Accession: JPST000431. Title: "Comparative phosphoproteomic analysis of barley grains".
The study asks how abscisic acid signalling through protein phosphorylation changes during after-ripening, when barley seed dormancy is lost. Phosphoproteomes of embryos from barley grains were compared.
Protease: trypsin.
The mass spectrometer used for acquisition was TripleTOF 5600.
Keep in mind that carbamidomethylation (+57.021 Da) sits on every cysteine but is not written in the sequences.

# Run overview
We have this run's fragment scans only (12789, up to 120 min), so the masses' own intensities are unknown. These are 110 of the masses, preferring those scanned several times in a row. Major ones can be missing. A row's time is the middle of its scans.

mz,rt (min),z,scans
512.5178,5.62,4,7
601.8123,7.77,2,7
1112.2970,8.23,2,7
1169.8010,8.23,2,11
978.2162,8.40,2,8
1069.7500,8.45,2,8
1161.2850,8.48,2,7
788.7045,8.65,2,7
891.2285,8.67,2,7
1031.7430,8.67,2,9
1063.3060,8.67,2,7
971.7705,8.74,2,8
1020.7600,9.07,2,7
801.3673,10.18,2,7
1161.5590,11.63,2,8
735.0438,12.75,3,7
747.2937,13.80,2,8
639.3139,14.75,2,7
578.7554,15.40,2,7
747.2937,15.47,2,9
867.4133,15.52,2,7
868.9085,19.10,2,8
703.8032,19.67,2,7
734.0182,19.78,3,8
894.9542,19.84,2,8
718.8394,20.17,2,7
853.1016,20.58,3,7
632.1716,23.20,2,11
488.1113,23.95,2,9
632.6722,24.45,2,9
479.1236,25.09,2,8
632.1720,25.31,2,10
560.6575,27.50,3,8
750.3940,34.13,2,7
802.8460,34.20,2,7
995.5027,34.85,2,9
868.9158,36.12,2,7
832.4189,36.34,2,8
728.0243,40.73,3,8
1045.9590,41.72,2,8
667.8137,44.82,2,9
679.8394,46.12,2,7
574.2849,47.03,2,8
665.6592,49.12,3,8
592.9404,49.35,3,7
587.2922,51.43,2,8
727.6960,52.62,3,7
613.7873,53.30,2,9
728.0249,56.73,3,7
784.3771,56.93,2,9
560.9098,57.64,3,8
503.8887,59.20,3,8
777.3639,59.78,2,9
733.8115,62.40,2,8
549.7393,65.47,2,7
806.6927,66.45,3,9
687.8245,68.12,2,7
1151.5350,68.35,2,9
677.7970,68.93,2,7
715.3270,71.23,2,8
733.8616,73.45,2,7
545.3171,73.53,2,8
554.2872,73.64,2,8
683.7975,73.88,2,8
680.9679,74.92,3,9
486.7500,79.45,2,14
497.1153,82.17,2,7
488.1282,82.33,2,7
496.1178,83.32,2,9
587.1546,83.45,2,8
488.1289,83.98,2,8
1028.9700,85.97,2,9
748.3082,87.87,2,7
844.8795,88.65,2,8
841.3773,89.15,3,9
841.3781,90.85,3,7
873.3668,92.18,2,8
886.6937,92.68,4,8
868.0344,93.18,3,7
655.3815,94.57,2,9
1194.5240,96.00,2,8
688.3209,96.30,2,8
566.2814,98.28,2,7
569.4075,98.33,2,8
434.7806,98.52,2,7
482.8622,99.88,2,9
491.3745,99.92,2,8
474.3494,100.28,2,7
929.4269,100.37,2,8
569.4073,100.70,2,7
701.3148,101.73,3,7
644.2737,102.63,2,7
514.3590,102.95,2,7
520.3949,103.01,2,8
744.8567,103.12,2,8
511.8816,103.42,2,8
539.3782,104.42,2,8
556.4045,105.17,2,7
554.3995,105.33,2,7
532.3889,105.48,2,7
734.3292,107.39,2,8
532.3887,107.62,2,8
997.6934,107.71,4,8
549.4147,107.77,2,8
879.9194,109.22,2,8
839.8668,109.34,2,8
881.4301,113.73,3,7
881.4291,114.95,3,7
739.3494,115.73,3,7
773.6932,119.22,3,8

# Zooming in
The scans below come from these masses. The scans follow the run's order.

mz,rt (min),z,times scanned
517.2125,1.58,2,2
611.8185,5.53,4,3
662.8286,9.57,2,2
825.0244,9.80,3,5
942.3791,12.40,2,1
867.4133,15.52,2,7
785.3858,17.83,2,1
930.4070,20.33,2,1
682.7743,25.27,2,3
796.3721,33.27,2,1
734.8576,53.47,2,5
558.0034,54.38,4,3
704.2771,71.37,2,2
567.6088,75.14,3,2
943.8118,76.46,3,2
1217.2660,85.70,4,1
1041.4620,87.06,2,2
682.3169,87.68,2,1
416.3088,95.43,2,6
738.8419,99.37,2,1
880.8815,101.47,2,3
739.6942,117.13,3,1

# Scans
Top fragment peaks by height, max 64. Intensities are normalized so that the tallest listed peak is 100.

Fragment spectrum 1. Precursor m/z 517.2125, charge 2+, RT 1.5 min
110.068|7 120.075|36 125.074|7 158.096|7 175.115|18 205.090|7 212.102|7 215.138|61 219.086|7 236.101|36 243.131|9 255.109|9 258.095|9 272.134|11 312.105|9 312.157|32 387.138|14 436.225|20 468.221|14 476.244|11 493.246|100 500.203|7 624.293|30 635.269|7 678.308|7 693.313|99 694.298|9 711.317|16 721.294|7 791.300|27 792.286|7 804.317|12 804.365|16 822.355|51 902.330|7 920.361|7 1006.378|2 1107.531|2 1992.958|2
Interpreted peaks:
y1+	175.115
a2+	215.138
b2+	243.131
y2-NH3+	272.134
y6-H2O++	387.138
y3+	436.225
parent-H3PO4++	468.221
y4+	493.246
y6-H3PO4+	693.313
Candidate sequences:
1. LES[Phospho]MGFNR (prob. 0.99)

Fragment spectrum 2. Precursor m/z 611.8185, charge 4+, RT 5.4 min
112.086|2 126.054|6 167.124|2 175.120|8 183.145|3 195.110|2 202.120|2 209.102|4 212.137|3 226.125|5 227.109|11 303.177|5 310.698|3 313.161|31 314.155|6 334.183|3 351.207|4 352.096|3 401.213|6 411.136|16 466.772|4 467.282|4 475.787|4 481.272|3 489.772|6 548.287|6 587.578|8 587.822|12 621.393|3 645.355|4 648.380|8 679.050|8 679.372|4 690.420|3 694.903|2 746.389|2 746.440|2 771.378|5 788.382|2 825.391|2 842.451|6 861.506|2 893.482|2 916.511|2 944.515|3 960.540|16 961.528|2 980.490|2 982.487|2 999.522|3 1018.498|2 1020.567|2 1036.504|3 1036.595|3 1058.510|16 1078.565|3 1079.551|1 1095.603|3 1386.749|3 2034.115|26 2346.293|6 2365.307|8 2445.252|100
Interpreted peaks:
immonium R-NH3	112.086
y1+	175.120
b3-H3PO4+	313.161
y3+	401.213
b3+	411.136
y11-H2O++	587.822
y12++	645.355
int PPRPSL	648.380
y7-NH3+	771.378
y16++	842.451
b9-H3PO4+	960.540
b9+	1058.510
y10-NH3+	1078.565
y10+	1095.603
y13+	1386.749
y19+	2034.115
Candidate sequences:
1. SRS[Phospho]PPRPSLPPPPPIGSSRPER (prob. 0.75)
2. S[Phospho]RSPPRPSLPPPPPIGSSRPER (prob. 0.15)

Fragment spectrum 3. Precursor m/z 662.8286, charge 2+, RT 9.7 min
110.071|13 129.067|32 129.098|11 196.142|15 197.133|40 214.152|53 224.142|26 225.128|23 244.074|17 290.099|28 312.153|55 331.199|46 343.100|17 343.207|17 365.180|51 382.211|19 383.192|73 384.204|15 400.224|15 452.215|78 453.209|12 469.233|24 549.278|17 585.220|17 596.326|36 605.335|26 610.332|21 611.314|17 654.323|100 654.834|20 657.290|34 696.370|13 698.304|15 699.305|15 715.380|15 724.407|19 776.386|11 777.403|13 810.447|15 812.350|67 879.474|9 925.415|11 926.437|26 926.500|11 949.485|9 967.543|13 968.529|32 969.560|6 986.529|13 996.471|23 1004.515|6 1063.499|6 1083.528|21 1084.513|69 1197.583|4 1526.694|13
Interpreted peaks:
a2+	214.152
b2-H2O+	224.142
b3-NH3+	312.153
y3+	331.199
b4-H2O+	382.211
b4-NH3+	383.192
b4+	400.224
y5+	585.220
parent-NH3++	654.323
y6+	698.304
b8-NH3+	810.447
y7+	812.350
y9+	996.471
y10+	1083.528
Candidate sequences:
1. QISALNISS[Phospho]PSK (prob. 0.85)
2. QISALNIS[Phospho]SPSK (prob. 0.15)

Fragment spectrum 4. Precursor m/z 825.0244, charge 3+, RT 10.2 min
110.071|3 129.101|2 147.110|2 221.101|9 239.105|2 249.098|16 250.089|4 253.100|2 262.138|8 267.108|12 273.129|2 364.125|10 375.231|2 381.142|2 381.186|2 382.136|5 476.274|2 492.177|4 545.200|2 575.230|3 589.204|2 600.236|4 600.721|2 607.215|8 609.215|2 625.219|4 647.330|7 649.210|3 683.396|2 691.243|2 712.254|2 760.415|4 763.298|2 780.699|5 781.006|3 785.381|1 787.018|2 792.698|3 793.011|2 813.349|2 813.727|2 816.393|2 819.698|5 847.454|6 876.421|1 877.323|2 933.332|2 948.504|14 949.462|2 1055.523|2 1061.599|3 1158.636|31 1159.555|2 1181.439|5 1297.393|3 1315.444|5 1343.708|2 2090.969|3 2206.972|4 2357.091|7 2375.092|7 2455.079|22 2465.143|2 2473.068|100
Interpreted peaks:
immonium H	110.071
y1-H2O+	129.101
y1+	147.110
b2-H2O+	249.098
y2+	262.138
b2+	267.108
b3-H2O+	364.125
y3+	375.231
b3+	382.136
y4+	476.274
b4-H2O+	492.177
b10-H3PO4++	545.200
b5-H2O+	607.215
b5+	625.219
y6+	647.330
b11-H2O++	649.210
b6+	712.254
y7+	760.415
b13++	763.298
y8+	847.454
y9+	948.504
y10+	1061.599
y11+	1158.636
b11+	1315.444
y13+	1343.708
y20+	2206.972
parent+	2473.068
Candidate sequences:
1. EHDQDSS[Phospho]NHGQPLTSLGNTIDK (prob. 0.95)

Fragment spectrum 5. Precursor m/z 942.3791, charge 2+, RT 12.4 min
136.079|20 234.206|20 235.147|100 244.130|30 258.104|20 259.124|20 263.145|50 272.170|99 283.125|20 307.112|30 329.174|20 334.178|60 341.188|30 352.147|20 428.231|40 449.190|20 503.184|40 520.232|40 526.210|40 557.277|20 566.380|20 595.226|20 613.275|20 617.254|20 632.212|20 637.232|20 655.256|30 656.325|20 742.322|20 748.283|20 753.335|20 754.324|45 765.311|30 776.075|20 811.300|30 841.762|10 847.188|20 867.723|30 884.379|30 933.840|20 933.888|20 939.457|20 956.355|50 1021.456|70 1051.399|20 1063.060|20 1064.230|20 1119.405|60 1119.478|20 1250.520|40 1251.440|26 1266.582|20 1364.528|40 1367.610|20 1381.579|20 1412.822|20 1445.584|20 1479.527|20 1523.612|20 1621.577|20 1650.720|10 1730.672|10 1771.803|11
Interpreted peaks:
a2+	235.147
y2+	272.170
b3+	334.178
y3-H3PO4+	341.188
y4-H3PO4+	428.231
b5+	520.232
y4+	526.210
y5-H3PO4+	557.277
b6-NH3+	617.254
y5-H2O+	637.232
y5+	655.256
y6-H3PO4+	656.325
b7-NH3+	748.283
y6+	754.324
b7+	765.311
y14++	811.300
y8+	956.355
y9-H3PO4+	1021.456
y11+	1364.528
y12-H3PO4+	1381.579
b13+	1445.584
y12+	1479.527
y14-H3PO4+	1523.612
Candidate sequences:
1. YVAADNMYSDVESS[Phospho]PR (prob. 0.95)

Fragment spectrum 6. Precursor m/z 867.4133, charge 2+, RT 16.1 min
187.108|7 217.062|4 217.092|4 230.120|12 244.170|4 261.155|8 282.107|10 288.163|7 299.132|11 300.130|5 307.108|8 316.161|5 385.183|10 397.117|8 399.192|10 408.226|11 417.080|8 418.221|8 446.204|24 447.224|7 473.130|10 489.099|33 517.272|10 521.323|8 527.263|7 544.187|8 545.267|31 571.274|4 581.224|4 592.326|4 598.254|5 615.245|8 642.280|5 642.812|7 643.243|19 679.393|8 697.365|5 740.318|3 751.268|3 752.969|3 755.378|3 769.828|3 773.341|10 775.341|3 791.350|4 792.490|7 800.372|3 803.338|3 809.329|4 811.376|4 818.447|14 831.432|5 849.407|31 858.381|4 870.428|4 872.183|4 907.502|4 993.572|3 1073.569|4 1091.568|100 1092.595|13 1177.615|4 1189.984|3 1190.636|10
Interpreted peaks:
y2-NH3+	187.108
y3+	261.155
b3-H3PO4+	299.132
b3+	397.117
y4+	408.226
b4-H3PO4+	446.204
b4+	544.187
b5-H3PO4+	545.267
int PSDLSA	571.274
b5+	643.243
b7-H2O+	809.329
y9+	907.502
y11-H2O+	1073.569
y11+	1091.568
y12+	1190.636
Candidate sequences:
1. T[Phospho]QSFVPSDLSAIFGGK (prob. 0.60)
2. TQS[Phospho]FVPSDLSAIFGGK (prob. 0.30)

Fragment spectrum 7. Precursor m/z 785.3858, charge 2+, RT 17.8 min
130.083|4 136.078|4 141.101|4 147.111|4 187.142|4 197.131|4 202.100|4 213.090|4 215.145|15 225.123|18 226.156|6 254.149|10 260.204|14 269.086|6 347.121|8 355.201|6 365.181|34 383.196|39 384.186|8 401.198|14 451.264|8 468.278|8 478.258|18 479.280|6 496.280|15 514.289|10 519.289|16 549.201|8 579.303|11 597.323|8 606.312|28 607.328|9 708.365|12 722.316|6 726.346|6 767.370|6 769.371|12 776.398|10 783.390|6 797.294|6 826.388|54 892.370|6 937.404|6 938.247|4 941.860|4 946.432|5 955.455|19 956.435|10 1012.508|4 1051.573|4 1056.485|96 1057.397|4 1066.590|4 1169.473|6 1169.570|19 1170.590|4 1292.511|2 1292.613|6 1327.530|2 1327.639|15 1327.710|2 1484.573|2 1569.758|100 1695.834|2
Interpreted peaks:
immonium Y	136.078
y1+	147.111
b2-H2O+	225.123
int SGSD	347.121
b4-H2O+	383.196
b4+	401.198
b5-H2O+	496.280
b5+	514.289
b6-H2O+	597.323
y6+	606.312
y7+	769.371
b8-H2O+	783.390
y8+	826.388
y9+	955.455
y10+	1056.485
y11+	1169.570
y13+	1327.639
parent+	1569.758
Candidate sequences:
1. ELGTITEGYSGSDLK (prob. 0.99)

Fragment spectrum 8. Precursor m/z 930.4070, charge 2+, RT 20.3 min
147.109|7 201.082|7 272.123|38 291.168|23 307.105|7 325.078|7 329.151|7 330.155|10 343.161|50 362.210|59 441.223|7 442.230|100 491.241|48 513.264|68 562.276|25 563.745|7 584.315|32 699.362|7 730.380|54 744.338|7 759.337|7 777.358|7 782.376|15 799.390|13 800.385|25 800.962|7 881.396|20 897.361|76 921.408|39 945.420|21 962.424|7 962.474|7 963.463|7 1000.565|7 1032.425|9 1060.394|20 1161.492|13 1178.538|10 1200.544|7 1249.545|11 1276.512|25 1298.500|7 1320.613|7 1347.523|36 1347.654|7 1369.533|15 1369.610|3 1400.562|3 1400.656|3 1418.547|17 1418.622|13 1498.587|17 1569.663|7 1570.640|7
Interpreted peaks:
b3+	272.123
y3+	291.168
b4+	343.161
y4+	362.210
b5+	442.230
y5+	491.241
b6+	513.264
y6+	562.276
b7+	584.315
y8+	730.380
y15++	759.337
b9-H2O+	782.376
y9-H3PO4+	799.390
b9+	800.385
y9+	897.361
parent-H2O++	921.408
b10-H2O+	945.420
y10-H3PO4+	962.474
y11+	1161.492
y12-H3PO4+	1178.538
b13-H3PO4+	1200.544
y13-H3PO4+	1249.545
y12+	1276.512
y14-H3PO4+	1320.613
y13+	1347.523
y14-H2O+	1400.562
b15-H3PO4+	1400.656
b15+	1498.587
b16+	1569.663
Candidate sequences:
1. [Acetyl]-SAAAVAADTYS[Phospho]PAAEAGSK (prob. 0.99)

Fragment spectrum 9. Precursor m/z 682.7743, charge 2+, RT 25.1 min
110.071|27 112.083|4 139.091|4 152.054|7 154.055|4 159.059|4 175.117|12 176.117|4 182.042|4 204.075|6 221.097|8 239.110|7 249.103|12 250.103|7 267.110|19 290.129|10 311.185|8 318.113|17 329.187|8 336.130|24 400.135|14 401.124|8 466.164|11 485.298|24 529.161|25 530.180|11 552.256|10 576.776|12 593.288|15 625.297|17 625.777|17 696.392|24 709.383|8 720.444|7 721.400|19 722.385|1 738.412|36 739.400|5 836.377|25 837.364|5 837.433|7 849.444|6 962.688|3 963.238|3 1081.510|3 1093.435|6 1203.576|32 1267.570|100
Interpreted peaks:
immonium H	110.071
y1+	175.117
int PGR	311.185
b3-CH4SO+	336.130
b3+	400.135
y4+	485.298
b4+	529.161
y7-H3PO4+	738.412
y7+	836.377
Candidate sequences:
1. DM[Oxidation]HEPSS[Phospho]PGRR (prob. 0.75)
2. DM[Oxidation]HEPS[Phospho]SPGRR (prob. 0.15)

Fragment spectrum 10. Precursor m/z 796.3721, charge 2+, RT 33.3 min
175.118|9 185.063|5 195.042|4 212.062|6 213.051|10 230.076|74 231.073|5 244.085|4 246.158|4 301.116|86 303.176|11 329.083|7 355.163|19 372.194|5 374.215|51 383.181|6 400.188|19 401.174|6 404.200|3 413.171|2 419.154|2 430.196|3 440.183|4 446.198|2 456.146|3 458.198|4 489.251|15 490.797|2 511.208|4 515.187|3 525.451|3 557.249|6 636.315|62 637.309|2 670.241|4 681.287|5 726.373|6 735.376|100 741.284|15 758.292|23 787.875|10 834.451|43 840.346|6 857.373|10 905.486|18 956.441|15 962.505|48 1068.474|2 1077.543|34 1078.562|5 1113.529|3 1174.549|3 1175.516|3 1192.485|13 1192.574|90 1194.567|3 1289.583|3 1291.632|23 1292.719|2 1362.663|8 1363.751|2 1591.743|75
Interpreted peaks:
y1+	175.118
b2-NH3+	213.051
b2+	230.076
y2+	246.158
b3+	301.116
y3+	303.176
y4+	374.215
b4+	400.188
y5+	489.251
y6+	636.315
y13-H2O++	637.309
b7-NH3+	670.241
y7+	735.376
b8+	758.292
y8+	834.451
b9-NH3+	840.346
b9+	857.373
y9+	905.486
b10+	956.441
y10+	962.505
y11+	1077.543
y12-H2O+	1174.549
y12-NH3+	1175.516
y12+	1192.574
b13+	1289.583
y13+	1291.632
y14+	1362.663
parent+	1591.743
Candidate sequences:
1. DNAVDDGAVVFDAGAR (prob. 0.99)

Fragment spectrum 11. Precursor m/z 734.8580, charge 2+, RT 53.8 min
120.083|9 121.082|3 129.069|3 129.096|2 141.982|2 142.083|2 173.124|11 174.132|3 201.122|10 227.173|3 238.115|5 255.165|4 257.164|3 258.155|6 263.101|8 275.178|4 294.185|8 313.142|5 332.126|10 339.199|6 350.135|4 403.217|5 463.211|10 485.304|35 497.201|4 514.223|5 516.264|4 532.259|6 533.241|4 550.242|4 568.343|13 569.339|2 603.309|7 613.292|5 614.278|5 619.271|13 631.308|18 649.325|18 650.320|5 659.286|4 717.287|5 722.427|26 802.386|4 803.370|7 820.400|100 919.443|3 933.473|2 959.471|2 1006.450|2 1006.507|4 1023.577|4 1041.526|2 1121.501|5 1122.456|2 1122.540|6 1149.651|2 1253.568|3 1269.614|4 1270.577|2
Interpreted peaks:
immonium F	120.083
a2+	173.124
b2+	201.122
int FD	263.101
int PLQ	339.199
b4+	463.211
y4+	485.304
b5+	550.242
y5-H3PO4+	568.343
b6-H2O+	631.308
b6+	649.325
y7-H3PO4+	722.427
y7-H2O+	802.386
y7-NH3+	803.370
y7+	820.400
y8+	919.443
y9+	1006.507
y10+	1121.501
Candidate sequences:
1. SLFDSVPGT[Phospho]PLQK (prob. 0.99)

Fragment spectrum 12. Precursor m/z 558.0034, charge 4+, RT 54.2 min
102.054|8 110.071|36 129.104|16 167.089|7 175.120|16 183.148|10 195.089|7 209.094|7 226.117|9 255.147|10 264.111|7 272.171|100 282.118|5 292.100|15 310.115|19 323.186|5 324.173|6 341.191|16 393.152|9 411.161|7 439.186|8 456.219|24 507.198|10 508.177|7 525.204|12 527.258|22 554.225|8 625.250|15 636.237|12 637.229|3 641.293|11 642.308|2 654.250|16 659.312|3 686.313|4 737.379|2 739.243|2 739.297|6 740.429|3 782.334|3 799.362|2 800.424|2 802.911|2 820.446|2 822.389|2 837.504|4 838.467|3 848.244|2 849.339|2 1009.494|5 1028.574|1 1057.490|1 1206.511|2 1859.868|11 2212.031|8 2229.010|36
Interpreted peaks:
immonium E	102.054
immonium H	110.071
y1+	175.120
int GH	195.089
y2-NH3+	255.147
y2+	272.171
a3+	282.118
b3-H2O+	292.100
b3+	310.115
y3-H3PO4+	341.191
b4-H2O+	393.152
b4+	411.161
y4-H3PO4+	456.219
b5-H2O+	507.198
b5-NH3+	508.177
b5+	525.204
y5-H3PO4+	527.258
b6-H2O+	636.237
b6-NH3+	637.229
y6-H3PO4+	641.293
b6+	654.250
y18+++	686.313
y8-H3PO4+	799.362
y10-H3PO4+	1009.494
y19++	1057.490
b18-H3PO4+	1859.868
Candidate sequences:
1. DGHTNEPDKKPLGTNADS[Phospho]PR (prob. 0.99)

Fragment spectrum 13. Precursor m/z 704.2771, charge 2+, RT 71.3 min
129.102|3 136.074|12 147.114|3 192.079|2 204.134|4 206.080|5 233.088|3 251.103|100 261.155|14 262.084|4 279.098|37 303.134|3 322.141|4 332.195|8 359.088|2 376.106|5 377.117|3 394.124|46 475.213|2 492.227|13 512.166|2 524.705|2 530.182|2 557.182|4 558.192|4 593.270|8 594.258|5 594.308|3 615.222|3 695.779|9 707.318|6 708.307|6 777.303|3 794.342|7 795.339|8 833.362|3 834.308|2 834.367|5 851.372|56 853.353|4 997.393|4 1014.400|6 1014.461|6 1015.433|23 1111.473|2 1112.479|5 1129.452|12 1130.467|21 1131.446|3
Interpreted peaks:
y1-H2O+	129.102
immonium Y	136.074
y1+	147.114
y2+	204.134
a2+	251.103
y3+	261.155
int TC	262.084
b2+	279.098
y4+	332.195
b3+	394.124
y5+	492.227
b4+	557.182
y6+	593.270
y7+	707.318
y8+	794.342
y9-H2O+	833.362
y9+	851.372
y10-NH3+	997.393
y11+	1129.452
Candidate sequences:
1. DYDYGSNTCAGGK (prob. 0.99)

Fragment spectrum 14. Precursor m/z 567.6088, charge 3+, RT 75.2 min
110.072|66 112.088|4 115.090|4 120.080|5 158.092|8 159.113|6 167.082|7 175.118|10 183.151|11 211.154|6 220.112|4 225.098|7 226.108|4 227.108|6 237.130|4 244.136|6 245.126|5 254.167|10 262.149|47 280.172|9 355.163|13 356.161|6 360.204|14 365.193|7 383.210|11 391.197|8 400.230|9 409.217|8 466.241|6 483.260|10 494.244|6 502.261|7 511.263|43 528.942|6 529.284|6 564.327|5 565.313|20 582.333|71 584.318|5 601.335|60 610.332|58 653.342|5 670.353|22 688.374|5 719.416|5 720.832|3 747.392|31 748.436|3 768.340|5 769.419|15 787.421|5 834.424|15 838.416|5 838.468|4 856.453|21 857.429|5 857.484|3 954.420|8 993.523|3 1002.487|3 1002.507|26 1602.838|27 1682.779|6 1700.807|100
Interpreted peaks:
immonium H	110.072
immonium R-NH3	112.088
y1-NH3+	158.092
y1+	175.118
int HS	225.098
b2-NH3+	237.130
y2-H2O+	244.136
y2-NH3+	245.126
y2+	262.149
int PEQ	355.163
b3-H2O+	365.193
b3+	383.210
y3+	391.197
b4-NH3+	494.244
b4+	511.263
a5+	582.333
y5+	601.335
b5+	610.332
y6-H3PO4+	670.353
b6+	747.392
y6+	768.340
y7-H3PO4+	769.419
b7+	834.424
y8-H3PO4+	856.453
y8+	954.420
y9-H3PO4+	993.523
b9-H3PO4+	1002.507
parent+	1700.807
Candidate sequences:
1. RPEQVHSVS[Phospho]PIESR (prob. 0.99)

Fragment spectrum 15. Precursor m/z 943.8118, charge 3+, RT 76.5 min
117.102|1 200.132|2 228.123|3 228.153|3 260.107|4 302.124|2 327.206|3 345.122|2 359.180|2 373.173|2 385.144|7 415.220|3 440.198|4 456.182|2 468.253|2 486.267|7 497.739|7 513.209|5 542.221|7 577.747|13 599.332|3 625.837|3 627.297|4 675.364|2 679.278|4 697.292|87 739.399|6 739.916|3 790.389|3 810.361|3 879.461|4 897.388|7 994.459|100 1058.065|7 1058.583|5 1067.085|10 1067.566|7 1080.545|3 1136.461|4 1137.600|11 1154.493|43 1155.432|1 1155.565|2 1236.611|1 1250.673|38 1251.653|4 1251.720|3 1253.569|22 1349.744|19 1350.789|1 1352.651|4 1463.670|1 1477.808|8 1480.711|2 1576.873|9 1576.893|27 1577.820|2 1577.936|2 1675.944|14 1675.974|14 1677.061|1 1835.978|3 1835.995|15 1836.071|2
Interpreted peaks:
int VC	260.107
int VQV	327.206
int CPS	345.122
y4+	385.144
b4+	415.220
y10-H2O++	440.198
y5+	456.182
b5-H2O+	468.253
y11++	497.739
y6+	513.209
y12++	577.747
b6+	599.332
b13++	625.837
b14++	675.364
y8-H2O+	679.278
y8+	697.292
b15++	739.399
y16++	790.389
y9+	810.361
y10+	897.388
y11+	994.459
b21-H2O++	1058.065
b21++	1067.085
y12-H2O+	1136.461
b12+	1137.600
y12+	1154.493
b13+	1250.673
b26++	1251.653
y13+	1253.569
b14+	1349.744
y14+	1352.651
y15-NH3+	1463.670
b15+	1477.808
y15+	1480.711
b16+	1576.873
b17+	1675.944
b18+	1835.978
Candidate sequences:
1. ATEIAIVTHGSGIVQVVCPSIPSGAGGDH (prob. 0.99)

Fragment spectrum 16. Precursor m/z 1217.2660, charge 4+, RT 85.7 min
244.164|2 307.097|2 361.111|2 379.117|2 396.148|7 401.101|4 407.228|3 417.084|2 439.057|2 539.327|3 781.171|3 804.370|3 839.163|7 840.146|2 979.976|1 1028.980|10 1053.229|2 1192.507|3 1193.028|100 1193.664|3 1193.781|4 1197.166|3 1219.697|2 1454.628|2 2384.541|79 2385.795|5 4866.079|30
Interpreted peaks: no assignments
Candidate sequences: none found

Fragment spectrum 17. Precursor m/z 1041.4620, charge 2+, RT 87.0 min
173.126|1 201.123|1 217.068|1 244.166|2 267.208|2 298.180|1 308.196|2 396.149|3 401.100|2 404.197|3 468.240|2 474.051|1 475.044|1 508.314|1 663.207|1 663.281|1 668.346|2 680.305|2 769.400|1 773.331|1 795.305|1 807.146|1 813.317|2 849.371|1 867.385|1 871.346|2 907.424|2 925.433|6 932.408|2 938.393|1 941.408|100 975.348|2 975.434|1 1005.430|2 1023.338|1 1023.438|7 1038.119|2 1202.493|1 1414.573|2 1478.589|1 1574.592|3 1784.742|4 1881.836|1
Interpreted peaks:
a2+	173.126
b2+	201.123
y2+	244.166
b3+	298.180
int IPP	308.196
y3+	404.197
b5+	508.314
y5-NH3+	663.281
b6+	668.346
y5+	680.305
b7+	769.400
y7+	907.424
y15-H2O++	932.408
y15++	941.408
y8-NH3+	1005.430
y11+	1414.573
y12+	1574.592
y14+	1784.742
y15+	1881.836
Candidate sequences:
1. SIPPICTCMDQVFECPK (prob. 0.99)

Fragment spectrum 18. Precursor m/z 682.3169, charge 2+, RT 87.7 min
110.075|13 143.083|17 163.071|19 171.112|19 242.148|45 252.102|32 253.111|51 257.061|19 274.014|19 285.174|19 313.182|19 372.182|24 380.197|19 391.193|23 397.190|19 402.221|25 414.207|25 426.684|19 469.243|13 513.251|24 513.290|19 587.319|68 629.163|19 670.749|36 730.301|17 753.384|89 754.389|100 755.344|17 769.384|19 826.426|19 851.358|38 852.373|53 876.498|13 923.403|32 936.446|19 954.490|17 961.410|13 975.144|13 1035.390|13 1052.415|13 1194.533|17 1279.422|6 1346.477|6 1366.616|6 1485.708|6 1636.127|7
Interpreted peaks:
b2+	171.112
b3+	242.148
b4+	313.182
y3+	391.193
y5+	587.319
y7-H3PO4+	753.384
y7+	851.358
Candidate sequences:
1. AVAAEAPS[Phospho]PVSER (prob. 0.99)

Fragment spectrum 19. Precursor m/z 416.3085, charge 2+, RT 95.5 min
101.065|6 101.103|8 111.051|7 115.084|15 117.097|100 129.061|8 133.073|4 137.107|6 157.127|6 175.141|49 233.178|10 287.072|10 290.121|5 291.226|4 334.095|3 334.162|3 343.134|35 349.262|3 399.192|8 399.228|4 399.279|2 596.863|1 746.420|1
Interpreted peaks: no assignments
Candidate sequences: no peptide assigned

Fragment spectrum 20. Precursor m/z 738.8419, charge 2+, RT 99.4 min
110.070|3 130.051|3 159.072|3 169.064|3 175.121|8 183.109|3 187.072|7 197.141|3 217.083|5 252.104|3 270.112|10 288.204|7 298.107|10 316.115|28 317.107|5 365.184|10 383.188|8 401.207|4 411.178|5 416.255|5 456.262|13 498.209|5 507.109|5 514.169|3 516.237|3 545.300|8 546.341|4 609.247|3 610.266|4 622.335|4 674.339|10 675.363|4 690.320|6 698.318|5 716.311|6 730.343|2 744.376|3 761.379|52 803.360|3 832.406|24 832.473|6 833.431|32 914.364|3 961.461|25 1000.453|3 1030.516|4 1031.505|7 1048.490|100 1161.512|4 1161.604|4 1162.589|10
Interpreted peaks:
b2-H2O+	169.064
y1+	175.121
b2+	187.072
int SE	217.083
y2+	288.204
b3-H2O+	298.107
b3+	316.115
int ISEA	401.207
y3+	416.255
b5+	516.237
y4+	545.300
y5+	674.339
b7+	716.311
parent-NH3++	730.343
y6+	761.379
y7+	832.406
b9-H2O+	914.364
y8+	961.461
y9+	1048.490
Candidate sequences:
1. EGEISEASEEQIR (prob. 0.99)

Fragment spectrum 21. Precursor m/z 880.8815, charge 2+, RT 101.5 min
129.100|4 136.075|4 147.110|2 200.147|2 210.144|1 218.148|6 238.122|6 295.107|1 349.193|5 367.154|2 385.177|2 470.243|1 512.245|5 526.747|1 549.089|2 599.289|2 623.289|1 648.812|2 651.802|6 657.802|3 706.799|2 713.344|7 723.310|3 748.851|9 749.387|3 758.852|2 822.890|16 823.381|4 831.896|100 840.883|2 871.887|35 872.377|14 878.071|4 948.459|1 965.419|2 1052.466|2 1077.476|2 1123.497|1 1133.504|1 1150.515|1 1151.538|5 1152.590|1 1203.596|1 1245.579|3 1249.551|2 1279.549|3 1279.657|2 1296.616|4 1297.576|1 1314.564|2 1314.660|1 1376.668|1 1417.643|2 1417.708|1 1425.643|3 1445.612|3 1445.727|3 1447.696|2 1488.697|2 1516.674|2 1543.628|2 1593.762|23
Interpreted peaks:
y1-H2O+	129.100
immonium Y	136.075
y1+	147.110
y2+	218.148
b3-H3PO4+	238.122
int YM	295.107
y3+	349.193
b4-H3PO4+	367.154
y4+	512.245
y11++	648.812
b12-H3PO4++	657.802
b12++	706.799
y12++	713.344
b13-H3PO4++	723.310
y13++	748.851
b14-H3PO4++	758.852
parent-H3PO4++	831.896
parent-H2O++	871.887
parent-NH3++	872.377
b9-H3PO4+	965.419
b10-H3PO4+	1052.466
b11-H3PO4+	1151.538
y11+	1296.616
b12-H3PO4+	1314.564
y12+	1425.643
b13-H3PO4+	1445.612
b14-H3PO4+	1516.674
b13+	1543.628
y14+	1593.762
Candidate sequences:
1. S[Phospho]PAEPTRDESVYMAK (prob. 0.99)

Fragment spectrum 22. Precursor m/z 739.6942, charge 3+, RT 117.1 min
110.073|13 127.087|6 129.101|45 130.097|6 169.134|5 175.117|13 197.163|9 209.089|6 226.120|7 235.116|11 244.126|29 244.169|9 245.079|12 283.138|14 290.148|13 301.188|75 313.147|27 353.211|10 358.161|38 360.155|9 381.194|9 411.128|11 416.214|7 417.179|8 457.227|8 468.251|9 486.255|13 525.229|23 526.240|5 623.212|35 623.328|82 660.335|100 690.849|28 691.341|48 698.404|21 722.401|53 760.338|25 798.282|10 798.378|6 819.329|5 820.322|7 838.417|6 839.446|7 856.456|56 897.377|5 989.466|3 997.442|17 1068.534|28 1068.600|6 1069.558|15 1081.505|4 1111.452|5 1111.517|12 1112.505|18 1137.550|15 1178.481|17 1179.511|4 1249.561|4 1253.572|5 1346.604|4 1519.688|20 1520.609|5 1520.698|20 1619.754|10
Interpreted peaks:
immonium H	110.073
y1+	175.117
b4-NH3++	235.116
y2+	290.148
int LED	358.161
int EDIV	457.227
b4-H2O+	468.251
b4+	486.255
y5+	623.328
b6+	698.404
y6+	722.401
y13++	760.338
y8+	997.442
y13+	1519.688
y13+ isotope	1520.698
Candidate sequences:
1. KLEDIVPSSHNCDVPHVDR (prob. 0.90)

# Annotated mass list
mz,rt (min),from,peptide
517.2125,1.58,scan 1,LES[Phospho]MGFNR
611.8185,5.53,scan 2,SRS[Phospho]PPRPSLPPPPPIGSSRPER (site uncertain)
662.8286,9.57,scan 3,QISALNISS[Phospho]PSK (site uncertain)
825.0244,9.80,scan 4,EHDQDSS[Phospho]NHGQPLTSLGNTIDK
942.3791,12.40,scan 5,YVAADNMYSDVESS[Phospho]PR
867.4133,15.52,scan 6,T[Phospho]QSFVPSDLSAIFGGK (site uncertain)
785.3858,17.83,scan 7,ELGTITEGYSGSDLK
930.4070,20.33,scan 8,[Acetyl]-SAAAVAADTYS[Phospho]PAAEAGSK
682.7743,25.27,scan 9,DM[Oxidation]HEPSS[Phospho]PGRR (site uncertain)
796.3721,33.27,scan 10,DNAVDDGAVVFDAGAR
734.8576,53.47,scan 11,SLFDSVPGT[Phospho]PLQK
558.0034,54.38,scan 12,DGHTNEPDKKPLGTNADS[Phospho]PR
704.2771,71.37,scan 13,DYDYGSNTCAGGK
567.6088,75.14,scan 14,RPEQVHSVS[Phospho]PIESR
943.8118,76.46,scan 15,ATEIAIVTHGSGIVQVVCPSIPSGAGGDH
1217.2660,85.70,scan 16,unknown
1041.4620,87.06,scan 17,SIPPICTCMDQVFECPK
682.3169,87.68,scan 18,AVAAEAPS[Phospho]PVSER
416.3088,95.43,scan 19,unknown
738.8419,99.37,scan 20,EGEISEASEEQIR
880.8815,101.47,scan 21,S[Phospho]PAEPTRDESVYMAK
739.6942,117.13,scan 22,KLEDIVPSSHNCDVPHVDR